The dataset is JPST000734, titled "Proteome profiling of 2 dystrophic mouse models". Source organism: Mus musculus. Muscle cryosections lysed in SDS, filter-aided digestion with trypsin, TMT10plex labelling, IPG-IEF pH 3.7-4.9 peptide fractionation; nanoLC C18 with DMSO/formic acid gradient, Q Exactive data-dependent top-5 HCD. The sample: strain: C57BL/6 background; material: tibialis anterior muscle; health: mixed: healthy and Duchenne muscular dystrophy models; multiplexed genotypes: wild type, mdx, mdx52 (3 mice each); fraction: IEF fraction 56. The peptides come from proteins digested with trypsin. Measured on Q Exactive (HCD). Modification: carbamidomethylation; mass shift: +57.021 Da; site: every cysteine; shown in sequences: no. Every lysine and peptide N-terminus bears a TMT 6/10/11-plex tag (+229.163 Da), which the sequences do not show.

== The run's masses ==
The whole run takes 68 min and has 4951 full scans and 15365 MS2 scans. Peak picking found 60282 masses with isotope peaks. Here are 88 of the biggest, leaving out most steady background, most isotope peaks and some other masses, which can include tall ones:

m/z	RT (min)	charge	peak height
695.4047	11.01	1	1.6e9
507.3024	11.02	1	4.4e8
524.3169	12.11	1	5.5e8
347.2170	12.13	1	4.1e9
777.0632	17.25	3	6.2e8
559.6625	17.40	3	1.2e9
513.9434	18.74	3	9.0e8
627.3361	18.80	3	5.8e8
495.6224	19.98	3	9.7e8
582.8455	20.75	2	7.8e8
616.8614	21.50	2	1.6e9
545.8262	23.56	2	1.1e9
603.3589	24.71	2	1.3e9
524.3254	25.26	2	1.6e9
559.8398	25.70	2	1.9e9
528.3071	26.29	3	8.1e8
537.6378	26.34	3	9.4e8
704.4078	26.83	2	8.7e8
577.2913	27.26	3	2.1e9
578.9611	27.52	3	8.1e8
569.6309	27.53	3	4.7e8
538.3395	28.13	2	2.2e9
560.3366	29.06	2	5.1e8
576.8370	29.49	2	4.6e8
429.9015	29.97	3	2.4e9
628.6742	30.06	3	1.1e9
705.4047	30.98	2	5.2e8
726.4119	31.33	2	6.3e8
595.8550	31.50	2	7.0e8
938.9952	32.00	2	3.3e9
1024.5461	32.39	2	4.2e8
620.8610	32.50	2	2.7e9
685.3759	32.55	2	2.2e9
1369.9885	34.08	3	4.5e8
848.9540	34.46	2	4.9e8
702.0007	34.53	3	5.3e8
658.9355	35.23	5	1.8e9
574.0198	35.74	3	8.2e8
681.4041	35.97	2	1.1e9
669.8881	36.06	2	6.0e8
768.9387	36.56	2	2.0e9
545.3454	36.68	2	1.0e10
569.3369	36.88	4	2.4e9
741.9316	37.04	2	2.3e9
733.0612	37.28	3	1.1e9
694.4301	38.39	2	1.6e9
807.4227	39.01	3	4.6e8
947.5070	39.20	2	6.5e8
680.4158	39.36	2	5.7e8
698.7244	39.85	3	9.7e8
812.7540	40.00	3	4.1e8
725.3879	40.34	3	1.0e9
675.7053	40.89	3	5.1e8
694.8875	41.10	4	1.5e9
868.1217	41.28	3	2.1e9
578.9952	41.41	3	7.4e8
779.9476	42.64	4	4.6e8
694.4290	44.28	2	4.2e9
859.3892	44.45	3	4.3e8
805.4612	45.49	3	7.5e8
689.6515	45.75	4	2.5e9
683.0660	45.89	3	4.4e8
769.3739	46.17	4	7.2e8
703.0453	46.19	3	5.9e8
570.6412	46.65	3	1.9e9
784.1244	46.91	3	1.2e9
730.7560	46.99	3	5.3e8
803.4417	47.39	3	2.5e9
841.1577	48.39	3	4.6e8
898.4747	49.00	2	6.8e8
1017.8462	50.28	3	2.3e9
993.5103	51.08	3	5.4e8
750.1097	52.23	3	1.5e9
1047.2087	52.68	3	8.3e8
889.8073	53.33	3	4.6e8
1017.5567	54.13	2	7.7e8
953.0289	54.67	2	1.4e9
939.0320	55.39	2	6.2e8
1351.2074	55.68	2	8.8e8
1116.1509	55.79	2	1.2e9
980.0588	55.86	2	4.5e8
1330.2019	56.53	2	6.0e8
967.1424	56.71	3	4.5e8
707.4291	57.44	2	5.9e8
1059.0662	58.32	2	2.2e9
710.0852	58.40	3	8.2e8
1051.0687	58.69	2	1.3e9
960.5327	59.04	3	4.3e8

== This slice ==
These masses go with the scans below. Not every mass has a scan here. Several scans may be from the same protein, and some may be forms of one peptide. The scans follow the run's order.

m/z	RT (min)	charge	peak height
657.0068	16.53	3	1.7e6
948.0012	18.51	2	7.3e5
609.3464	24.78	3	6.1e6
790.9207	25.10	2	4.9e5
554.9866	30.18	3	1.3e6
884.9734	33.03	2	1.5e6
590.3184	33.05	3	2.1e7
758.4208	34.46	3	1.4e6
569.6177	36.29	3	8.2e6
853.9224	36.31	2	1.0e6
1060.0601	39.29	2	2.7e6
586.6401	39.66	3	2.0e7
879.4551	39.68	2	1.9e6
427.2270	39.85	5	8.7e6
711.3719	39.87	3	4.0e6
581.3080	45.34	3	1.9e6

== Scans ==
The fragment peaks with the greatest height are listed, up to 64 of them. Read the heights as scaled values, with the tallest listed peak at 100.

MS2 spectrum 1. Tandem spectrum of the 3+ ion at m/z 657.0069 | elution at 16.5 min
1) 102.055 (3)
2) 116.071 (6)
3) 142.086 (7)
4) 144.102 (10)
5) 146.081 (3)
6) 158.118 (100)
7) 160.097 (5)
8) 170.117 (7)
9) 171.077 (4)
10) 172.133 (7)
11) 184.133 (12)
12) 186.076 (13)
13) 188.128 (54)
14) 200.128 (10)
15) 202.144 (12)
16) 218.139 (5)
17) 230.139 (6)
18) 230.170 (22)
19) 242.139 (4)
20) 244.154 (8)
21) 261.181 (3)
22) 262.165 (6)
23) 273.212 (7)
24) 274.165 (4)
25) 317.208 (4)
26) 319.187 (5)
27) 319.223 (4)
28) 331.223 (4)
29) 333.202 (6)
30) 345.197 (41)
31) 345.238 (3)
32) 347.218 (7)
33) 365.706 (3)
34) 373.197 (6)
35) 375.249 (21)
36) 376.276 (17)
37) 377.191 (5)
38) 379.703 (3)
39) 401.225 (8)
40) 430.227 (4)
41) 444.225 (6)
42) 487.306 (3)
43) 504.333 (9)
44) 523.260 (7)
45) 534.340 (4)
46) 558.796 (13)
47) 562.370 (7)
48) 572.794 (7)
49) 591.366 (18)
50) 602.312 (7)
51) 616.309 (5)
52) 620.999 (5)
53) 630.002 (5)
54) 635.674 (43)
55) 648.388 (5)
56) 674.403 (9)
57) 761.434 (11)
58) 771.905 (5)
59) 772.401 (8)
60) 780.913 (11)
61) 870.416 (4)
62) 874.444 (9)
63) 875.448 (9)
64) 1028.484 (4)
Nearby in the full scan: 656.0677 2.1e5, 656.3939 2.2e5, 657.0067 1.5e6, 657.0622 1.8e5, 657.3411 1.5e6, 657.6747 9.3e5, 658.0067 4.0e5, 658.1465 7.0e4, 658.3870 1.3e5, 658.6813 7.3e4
Peak assignments:
parent-CH4SO^3 635.67
b1 345.20
tag ion 230.17
y3 591.37
y1 376.28
y5-CH4SO 761.43
y2 504.33
y4-CH4SO 674.40
y2-NH3^2 244.15
b7^2 523.26
b8^2 572.79
b5^2 444.23
b9^2 616.31
b5-NH3 870.42
b7-NH3 1028.48
Imm-E 102.06
b4^2 379.70
y2-NH3 487.31
Likeliest peptide: N[Deamidated]QREETGVSM[Oxidation]SQK (prob. 98%)
Protein: Mitochondrial import inner membrane translocase subunit Tim21 (Timm21, Q8CCM6)

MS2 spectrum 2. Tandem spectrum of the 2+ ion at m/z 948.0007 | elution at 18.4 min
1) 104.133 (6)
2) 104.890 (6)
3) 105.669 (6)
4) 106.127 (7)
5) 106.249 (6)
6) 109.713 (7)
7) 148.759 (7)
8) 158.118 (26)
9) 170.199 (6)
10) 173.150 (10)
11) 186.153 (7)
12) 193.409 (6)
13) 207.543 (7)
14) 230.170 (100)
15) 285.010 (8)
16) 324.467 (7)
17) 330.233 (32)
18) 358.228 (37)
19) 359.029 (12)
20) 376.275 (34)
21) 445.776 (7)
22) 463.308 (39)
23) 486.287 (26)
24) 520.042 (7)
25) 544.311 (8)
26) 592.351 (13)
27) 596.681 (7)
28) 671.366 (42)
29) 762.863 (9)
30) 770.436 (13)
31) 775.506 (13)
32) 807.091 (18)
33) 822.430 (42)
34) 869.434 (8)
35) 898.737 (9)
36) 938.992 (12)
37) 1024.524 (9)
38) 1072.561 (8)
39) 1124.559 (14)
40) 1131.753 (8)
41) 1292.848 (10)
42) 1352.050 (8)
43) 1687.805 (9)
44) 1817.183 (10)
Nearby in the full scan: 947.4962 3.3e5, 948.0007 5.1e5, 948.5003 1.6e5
Peak assignments:
tag ion 230.17
b4 671.37
y2 463.31
b1 358.23
y1 376.28
a1 330.23
b2 486.29
y8 1124.56
b5 770.44
y3 592.35
parent-NH3^2 938.99
b8 1072.56
Likeliest peptide: QQGQVTSNTEESK via the M+1 peak (prob. 99%)
Protein: Xin actin-binding repeat-containing protein 2 (Xirp2, Q4U4S6)

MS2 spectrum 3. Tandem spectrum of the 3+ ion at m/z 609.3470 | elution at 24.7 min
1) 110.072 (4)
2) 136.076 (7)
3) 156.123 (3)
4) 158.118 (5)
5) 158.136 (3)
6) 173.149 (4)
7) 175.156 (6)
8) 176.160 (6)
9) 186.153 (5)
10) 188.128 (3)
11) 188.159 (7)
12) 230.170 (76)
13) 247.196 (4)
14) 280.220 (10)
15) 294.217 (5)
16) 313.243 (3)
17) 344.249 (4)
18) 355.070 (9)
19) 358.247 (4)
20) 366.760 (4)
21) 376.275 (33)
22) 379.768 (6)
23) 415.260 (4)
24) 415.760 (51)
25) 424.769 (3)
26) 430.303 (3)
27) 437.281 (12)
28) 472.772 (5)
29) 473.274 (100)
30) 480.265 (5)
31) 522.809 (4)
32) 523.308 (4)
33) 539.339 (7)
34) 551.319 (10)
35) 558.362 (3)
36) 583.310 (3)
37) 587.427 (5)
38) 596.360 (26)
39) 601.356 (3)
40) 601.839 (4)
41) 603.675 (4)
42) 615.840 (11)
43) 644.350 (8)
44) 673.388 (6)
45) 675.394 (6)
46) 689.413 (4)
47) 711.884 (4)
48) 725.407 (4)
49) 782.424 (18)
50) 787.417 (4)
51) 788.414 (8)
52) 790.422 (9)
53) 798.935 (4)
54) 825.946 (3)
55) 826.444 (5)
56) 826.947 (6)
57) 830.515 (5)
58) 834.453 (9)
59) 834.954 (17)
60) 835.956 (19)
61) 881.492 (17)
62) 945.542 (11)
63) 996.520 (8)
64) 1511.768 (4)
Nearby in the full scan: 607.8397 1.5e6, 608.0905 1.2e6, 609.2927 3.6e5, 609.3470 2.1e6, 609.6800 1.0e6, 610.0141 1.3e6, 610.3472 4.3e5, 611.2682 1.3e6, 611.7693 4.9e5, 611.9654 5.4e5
Peak assignments:
tag ion 230.17
y1 376.28
y3 596.36
y5 782.42
b7^2 615.84
b6^2 551.32
b8^2 644.35
y2 539.34
Imm-Y 136.08
parent-NH3^3 603.68
b5^2 M+1 523.31
y4 725.41
b5^2 522.81
Likeliest peptide: SEP[Oxidation]KQGEGYK (prob. 70%)
Protein: Ankyrin-3 (Ank3, G5E8K5), if the peptide is right

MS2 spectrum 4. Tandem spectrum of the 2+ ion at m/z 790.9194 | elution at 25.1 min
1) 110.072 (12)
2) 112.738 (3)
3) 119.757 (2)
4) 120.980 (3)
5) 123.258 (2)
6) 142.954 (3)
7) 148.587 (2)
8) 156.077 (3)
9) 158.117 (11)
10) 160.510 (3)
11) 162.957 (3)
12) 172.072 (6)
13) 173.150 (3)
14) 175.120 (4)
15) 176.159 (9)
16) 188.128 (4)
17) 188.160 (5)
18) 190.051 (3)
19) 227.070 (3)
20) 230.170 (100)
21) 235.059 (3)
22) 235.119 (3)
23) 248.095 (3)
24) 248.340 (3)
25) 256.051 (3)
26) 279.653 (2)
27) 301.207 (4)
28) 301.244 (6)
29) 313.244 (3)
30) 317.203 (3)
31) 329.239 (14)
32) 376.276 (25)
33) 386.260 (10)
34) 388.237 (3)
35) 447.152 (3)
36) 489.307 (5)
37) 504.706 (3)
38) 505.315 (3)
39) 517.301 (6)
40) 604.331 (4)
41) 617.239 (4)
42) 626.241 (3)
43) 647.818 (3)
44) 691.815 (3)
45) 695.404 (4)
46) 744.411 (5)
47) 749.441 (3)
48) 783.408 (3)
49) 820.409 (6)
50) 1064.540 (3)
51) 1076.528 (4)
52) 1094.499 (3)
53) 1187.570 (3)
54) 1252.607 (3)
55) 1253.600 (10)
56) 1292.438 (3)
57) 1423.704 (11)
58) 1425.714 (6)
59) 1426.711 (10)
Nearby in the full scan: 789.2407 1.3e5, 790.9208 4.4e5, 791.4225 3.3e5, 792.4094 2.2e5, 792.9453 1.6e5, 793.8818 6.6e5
Peak assignments:
tag ion 230.17
y1 376.28
b1 329.24
b2 386.26
b3 517.30
a1 301.24
b6 820.41
y4-NH3 744.41
a3 489.31
b4 604.33
b8 1076.53
y7 1064.54
y2 505.32
y9 1252.61
b9-H2O 1187.57
Likeliest peptide: VGMSSEQQEK (prob. 99%)
Protein: Ankyrin-3 (Ank3, G5E8K5)

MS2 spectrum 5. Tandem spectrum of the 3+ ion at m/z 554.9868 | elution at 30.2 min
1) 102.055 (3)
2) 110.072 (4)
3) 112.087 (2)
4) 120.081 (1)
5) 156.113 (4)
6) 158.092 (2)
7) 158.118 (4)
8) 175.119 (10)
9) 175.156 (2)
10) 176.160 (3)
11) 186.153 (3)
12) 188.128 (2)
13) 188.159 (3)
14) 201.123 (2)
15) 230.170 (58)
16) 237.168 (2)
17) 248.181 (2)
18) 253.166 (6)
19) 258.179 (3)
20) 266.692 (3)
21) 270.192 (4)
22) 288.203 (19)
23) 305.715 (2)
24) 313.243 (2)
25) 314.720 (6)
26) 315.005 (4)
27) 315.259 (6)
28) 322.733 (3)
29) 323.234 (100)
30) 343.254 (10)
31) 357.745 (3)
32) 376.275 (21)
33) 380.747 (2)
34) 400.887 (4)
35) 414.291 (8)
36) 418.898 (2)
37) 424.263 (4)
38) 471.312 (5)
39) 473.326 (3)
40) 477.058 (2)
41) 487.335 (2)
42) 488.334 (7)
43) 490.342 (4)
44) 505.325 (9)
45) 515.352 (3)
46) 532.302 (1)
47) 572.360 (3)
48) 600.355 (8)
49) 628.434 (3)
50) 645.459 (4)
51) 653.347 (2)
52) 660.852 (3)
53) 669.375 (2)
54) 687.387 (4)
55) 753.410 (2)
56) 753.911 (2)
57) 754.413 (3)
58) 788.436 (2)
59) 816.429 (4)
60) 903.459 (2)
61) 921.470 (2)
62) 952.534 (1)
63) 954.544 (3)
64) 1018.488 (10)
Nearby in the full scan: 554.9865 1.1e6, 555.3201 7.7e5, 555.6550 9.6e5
Peak assignments:
y3^2 323.23
tag ion 230.17
y1 376.28
b8 1018.49
b1 343.25
b4 600.36
b2 414.29
a1 315.26
y3-NH3^2 314.72
b3 471.31
internal LR 270.19
y3 645.46
b5 687.39
y5^2 424.26
b6 816.43
y2-NH3 515.35
Imm-E 102.06
a4 572.36
y2-NH3^2 258.18
y3-NH3 628.43
y10^2 660.85
y2^2 266.69
a6 788.44
y4^2 380.75
b5-H2O 669.38
b7 903.46
Imm-R-NH3 112.09
y7^2 532.30
Likeliest peptide: LAGESESN[Deamidated]LRK (prob. 99%)
Protein: Transitional endoplasmic reticulum ATPase (Vcp, Q01853)

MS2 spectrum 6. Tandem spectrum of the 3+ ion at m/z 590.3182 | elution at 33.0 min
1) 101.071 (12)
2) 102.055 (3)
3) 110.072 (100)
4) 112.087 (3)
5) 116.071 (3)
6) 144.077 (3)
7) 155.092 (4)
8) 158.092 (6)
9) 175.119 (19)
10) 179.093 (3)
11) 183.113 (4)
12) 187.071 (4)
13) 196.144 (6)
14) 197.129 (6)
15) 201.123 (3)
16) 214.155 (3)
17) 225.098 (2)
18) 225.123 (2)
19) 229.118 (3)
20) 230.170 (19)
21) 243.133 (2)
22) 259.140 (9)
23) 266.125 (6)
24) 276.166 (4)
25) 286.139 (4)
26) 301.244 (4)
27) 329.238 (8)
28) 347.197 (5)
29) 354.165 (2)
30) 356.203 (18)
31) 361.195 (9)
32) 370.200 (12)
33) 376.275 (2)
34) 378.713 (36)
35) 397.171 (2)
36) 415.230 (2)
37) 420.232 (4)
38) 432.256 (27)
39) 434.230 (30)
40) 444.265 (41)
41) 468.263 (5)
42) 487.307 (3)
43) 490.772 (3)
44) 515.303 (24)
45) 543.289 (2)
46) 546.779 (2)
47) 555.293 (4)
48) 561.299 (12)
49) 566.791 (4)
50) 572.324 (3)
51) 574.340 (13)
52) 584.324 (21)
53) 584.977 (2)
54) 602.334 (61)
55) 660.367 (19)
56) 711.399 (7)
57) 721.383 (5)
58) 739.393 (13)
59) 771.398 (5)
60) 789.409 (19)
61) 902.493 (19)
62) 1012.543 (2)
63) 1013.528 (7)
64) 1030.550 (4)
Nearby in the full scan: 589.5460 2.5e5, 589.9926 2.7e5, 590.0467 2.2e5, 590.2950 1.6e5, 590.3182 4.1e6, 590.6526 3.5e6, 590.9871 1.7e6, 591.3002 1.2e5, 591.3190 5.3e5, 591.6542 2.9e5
Peak assignments:
Imm-H 110.07
b4 602.33
b2 444.27
b6^2 434.23
y4 432.26
b3 515.30
y1 175.12
tag ion 230.17
y7 789.41
y8 902.49
y6 660.37
b5 739.39
a4 574.34
b5^2 370.20
Imm-Q 101.07
y5 561.30
b5-H2O^2 361.20
y2-NH3 259.14
b1 329.24
y9-NH3 1013.53
a5 711.40
y1-NH3 158.09
internal HQ 266.13
y7-H2O 771.40
b5-H2O 721.38
internal VEG 286.14
b8^2 555.29
y2 276.17
a1 301.24
internal VT-H2O 183.11
internal DA 187.07
y9 1030.55
a3 487.31
internal EV 229.12
internal VT 201.12
b7^2 490.77
Imm-E 102.06
Imm-R-NH3 112.09
internal SH 225.10
y5-H2O 543.29
y4-NH3 415.23
internal IE 243.13
internal IE-H2O 225.12
b8-NH3^2 546.78
y9-H2O 1012.54
Likeliest peptide: VDASHQIEVEGVTR (prob. 99%)
Protein: Xin actin-binding repeat-containing protein 2 (Xirp2, Q4U4S6)

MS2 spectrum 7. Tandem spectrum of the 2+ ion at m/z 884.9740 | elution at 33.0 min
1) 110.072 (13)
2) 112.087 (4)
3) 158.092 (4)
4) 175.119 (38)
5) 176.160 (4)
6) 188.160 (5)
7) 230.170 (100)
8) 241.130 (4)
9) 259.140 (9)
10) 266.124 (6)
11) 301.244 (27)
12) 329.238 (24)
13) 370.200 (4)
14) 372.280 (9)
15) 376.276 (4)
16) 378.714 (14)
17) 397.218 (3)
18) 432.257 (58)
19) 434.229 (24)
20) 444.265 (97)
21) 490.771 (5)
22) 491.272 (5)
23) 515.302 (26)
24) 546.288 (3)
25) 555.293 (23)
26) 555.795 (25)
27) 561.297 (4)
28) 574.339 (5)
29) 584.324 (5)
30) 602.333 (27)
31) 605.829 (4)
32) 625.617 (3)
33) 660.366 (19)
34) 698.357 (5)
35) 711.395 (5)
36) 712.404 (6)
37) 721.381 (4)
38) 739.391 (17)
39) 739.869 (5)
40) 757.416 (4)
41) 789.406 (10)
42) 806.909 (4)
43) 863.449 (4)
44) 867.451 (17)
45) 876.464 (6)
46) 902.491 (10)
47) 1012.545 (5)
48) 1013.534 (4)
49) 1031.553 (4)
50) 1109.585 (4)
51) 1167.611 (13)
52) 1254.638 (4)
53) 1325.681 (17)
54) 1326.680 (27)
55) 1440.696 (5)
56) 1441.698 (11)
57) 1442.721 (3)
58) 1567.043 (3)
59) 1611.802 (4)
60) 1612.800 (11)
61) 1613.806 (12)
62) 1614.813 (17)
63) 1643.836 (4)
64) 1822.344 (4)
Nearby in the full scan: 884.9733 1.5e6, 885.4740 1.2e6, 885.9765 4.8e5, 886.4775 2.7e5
The same neutral mass as scan 6, in a different charge state and at about the same time. Shared peaks include that scan's b7^2, b8^2, y1, y4, y5, y6, y7 and y8.
Peak assignments:
tag ion 230.17
b2 444.27
y4 432.26
y1 175.12
y12 M+1 1326.68
a1 301.24
b4 602.33
b3 515.30
b8^2 M+1 555.80
b1 329.24
b8^2 555.29
y6 660.37
y12 1325.68
b5 739.39
b6 867.45
y10 1167.61
Imm-H 110.07
y7 789.41
y8 902.49
y2-NH3 259.14
internal HQ 266.12
parent-NH3^2 876.46
y13 1440.70
b4-H2O 584.32
b7^2 M+1 491.27
a5 711.40
b7^2 490.77
a4 574.34
y9-H2O 1012.55
Imm-R-NH3 112.09
y1-NH3 158.09
b8 1109.59
y5 561.30
y11 1254.64
b5-H2O 721.38
y9-NH3 1013.53
b8-H2O^2 546.29
Likeliest peptide: VDASHQIEVEGVTR (prob. 99%)
Protein: Xin actin-binding repeat-containing protein 2 (Xirp2, Q4U4S6)

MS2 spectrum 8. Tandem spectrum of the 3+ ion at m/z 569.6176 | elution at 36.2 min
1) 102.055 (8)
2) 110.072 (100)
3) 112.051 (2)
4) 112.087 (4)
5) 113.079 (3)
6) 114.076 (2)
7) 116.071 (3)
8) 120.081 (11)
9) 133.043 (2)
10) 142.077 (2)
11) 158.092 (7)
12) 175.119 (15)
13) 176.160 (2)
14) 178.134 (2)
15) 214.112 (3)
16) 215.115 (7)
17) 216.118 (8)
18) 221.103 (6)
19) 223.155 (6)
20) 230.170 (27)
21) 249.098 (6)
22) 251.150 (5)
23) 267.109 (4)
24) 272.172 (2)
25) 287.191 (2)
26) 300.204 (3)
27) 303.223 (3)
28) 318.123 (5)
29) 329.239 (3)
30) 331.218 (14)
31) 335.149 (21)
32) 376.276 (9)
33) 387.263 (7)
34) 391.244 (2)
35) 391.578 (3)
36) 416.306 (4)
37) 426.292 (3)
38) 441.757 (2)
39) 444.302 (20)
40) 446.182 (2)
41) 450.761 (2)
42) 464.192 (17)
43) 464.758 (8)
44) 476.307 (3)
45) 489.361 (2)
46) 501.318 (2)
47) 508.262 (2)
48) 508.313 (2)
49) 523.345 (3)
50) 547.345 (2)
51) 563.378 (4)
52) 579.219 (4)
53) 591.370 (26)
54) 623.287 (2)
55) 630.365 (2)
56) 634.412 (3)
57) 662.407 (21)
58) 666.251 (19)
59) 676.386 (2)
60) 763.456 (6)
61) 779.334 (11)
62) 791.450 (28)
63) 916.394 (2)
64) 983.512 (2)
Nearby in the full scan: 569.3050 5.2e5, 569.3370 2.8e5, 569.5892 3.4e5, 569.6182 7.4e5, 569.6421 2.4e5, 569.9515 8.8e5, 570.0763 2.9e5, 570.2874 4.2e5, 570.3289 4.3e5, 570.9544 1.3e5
Peak assignments:
Imm-H 110.07
b5 791.45
tag ion 230.17
b3 591.37
y2 335.15
b4 662.41
b2 444.30
y5 666.25
y3 464.19
y1 175.12
b1 331.22
y6 779.33
Imm-F 120.08
b6^2 464.76
Imm-E 102.06
y1-NH3 158.09
a5 763.46
internal HL-CO 223.16
internal EH-H2O 249.10
y2-NH3 318.12
internal HL 251.15
a2 416.31
Imm-R-NH3 112.09
internal EH 267.11
y4 579.22
a3 563.38
a1 303.22
a4 634.41
b2-H2O 426.29
y7 916.39
Imm-C(cam) 133.04
y3-H2O 446.18
Likeliest peptide: TIFAEHLSDECR (prob. 99%)
Protein: Large ribosomal subunit protein uL3-like (Rpl3l, E9PWZ3)

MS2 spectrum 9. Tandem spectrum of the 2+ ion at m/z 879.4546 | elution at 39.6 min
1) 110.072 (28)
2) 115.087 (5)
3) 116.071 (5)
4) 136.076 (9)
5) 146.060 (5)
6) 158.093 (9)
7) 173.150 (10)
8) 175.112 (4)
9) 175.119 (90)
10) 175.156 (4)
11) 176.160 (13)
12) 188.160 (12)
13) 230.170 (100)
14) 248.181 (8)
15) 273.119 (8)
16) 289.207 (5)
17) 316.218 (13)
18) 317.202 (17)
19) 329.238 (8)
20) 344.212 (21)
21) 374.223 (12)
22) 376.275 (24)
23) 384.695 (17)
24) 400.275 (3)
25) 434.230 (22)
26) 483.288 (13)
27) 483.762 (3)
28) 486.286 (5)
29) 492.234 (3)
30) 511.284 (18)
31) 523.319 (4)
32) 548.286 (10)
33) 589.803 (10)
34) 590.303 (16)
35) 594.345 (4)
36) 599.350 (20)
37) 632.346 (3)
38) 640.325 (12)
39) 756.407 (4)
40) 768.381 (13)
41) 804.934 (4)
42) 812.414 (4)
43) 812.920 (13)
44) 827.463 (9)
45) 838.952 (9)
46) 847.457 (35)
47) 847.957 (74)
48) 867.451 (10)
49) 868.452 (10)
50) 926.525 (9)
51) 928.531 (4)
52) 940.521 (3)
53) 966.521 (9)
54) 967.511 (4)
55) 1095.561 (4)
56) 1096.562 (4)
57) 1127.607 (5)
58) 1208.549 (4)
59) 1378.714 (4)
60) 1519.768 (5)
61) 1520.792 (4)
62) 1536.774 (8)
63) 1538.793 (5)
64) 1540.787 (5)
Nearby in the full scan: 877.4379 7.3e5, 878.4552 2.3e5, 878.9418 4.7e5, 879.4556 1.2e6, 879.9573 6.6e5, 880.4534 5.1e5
Peak assignments:
tag ion 230.17
y1 175.12
parent-CH4SO^2 847.46
Imm-H 110.07
b6^2 434.23
y5-CH4SO 599.35
b3 511.28
b1 317.20
b5 768.38
a3 483.29
b4 640.33
b2 374.22
b6 M+1 868.45
b6 867.45
b8^2 548.29
y1-NH3 158.09
y8-CH4SO 926.53
y7-CH4SO 827.46
b7 966.52
y2-NH3 273.12
a1 289.21
b8 M+1 1096.56
b8 1095.56
b7^2 483.76
Likeliest peptide: SGHEQVVEM[Oxidation]LLDR (prob. 99%)
Protein: Ankyrin-3 (Ank3, G5E8K5)

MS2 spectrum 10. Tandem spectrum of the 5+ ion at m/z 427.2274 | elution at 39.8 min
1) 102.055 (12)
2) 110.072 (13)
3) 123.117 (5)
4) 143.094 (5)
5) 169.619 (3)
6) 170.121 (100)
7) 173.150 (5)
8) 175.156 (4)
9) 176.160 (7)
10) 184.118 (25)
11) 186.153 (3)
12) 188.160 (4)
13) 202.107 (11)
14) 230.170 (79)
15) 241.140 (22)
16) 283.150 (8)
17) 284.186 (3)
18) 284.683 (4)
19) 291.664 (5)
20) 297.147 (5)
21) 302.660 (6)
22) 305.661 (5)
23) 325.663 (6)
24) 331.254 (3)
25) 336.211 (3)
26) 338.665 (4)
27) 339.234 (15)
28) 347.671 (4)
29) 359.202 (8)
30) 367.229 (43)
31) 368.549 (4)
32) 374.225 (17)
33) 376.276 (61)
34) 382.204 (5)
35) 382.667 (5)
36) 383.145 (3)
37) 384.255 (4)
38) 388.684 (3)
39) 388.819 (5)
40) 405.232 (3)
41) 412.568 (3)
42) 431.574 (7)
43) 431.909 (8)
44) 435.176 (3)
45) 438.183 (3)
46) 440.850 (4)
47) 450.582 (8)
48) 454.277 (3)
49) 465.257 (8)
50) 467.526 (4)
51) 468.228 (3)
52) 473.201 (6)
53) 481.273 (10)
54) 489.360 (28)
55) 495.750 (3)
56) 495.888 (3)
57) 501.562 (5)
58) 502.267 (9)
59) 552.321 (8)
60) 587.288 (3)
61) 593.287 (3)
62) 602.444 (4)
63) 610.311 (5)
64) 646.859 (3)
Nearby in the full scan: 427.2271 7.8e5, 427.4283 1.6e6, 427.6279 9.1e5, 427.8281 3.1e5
Peak assignments:
tag ion 230.17
y1 376.28
b1 367.23
y2 489.36
b1^2 184.12
b2^2 241.14
a1 339.23
Imm-H 110.07
Imm-E 102.06
b2 481.27
b3-NH3^2 297.15
b3^2 305.66
b3 610.31
y3 602.44
b3-NH3 593.29
y10^2 646.86
Likeliest peptide: HNEETGDNVGPLIIK + a calcium ion in place of two protons (+37.947 Da) (site open) (prob. 90%)
Protein: CDGSH iron-sulfur domain-containing protein 1 (Cisd1, Q91WS0)

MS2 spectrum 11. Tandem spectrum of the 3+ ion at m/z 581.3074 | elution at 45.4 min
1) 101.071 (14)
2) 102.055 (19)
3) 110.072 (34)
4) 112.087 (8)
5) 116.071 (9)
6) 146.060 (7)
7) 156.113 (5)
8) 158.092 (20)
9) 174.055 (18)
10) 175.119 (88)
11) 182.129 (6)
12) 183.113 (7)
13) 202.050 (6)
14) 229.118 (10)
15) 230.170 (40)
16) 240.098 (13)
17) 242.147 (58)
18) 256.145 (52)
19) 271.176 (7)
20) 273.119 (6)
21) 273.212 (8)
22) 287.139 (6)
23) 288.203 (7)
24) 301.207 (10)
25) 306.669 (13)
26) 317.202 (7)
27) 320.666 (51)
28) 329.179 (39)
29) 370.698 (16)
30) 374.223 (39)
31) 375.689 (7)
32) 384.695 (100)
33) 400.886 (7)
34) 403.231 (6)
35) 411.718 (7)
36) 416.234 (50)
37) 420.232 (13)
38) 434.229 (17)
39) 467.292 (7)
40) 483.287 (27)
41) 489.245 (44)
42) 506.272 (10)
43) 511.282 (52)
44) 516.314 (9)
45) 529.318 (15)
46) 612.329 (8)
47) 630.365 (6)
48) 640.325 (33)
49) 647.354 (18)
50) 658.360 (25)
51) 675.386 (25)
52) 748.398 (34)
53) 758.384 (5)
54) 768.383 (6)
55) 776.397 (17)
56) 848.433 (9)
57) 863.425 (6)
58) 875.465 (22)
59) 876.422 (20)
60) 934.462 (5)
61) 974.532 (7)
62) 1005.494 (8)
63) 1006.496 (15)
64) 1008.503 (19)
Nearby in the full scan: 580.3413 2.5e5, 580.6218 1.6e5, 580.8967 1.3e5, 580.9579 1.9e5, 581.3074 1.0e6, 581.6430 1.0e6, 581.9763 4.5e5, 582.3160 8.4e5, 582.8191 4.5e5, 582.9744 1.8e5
Relative to scan 9, the neutral mass is about 15.99 Da lighter. Recurring here: scan 9's b1, b2, b3, b4, b5, b6^2 and y1.
Peak assignments:
b5^2 384.70
y1 175.12
b3 511.28
b3^2 256.15
b4^2 320.67
tag ion 230.17
b2 374.22
Imm-H 110.07
b4 640.33
a3 483.29
y7 875.47
y1-NH3 158.09
Imm-E 102.06
y5 647.35
y6 776.40
b6^2 434.23
Imm-Q 101.07
internal VE 229.12
y4 516.31
Imm-R-NH3 112.09
a4 612.33
y8 974.53
b1 317.20
b5-H2O^2 375.69
y2-NH3 273.12
y3 403.23
b5 768.38
y6-H2O 758.38
Likeliest peptide: SGHEQVVEMLLDR (prob. 99%)
Protein: Ankyrin-3 (Ank3, G5E8K5)

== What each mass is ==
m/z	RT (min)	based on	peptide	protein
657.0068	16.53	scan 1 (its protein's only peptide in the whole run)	N[Deamidated]QREETGVSM[Oxidation]SQK	Timm21 (rests on one peptide)
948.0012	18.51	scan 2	QQGQVTSNTEESK via the M+1 peak	Xirp2
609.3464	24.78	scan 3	SEP[Oxidation]KQGEGYK (uncertain)	Ank3, if the peptide is right
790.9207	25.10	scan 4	VGMSSEQQEK	Ank3
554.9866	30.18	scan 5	LAGESESN[Deamidated]LRK	Vcp
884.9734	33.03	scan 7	VDASHQIEVEGVTR	Xirp2
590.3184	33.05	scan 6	VDASHQIEVEGVTR	Xirp2
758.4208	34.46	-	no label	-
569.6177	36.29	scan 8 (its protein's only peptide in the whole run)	TIFAEHLSDECR	Rpl3l (rests on one peptide)
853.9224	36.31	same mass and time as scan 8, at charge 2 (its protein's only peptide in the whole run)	TIFAEHLSDECR	Rpl3l (rests on one peptide)
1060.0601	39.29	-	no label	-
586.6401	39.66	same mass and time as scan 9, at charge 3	SGHEQVVEM[Oxidation]LLDR	Ank3
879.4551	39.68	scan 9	SGHEQVVEM[Oxidation]LLDR	Ank3
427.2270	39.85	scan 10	HNEETGDNVGPLIIK with a calcium ion in place of two protons (+37.947 Da) (unlocalised)	Cisd1
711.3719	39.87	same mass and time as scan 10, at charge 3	HNEETGDNVGPLIIK with a calcium ion in place of two protons (+37.947 Da); the site is not settled	Cisd1
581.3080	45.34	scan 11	SGHEQVVEMLLDR	Ank3

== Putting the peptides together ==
- Scans 2, 6 and 7: 2 peptides of Xin actin-binding repeat-containing protein 2 (Xirp2, Q4U4S6). These scans cover residues 732-745 and 2645-2657 of its 3784 residues.
- Scans 4, 9 and 11: 2 peptides of Ankyrin-3 (Ank3, G5E8K5). These scans cover residues 294-306 and 1719-1728 of its 1961 residues. Scan 3 may belong here too.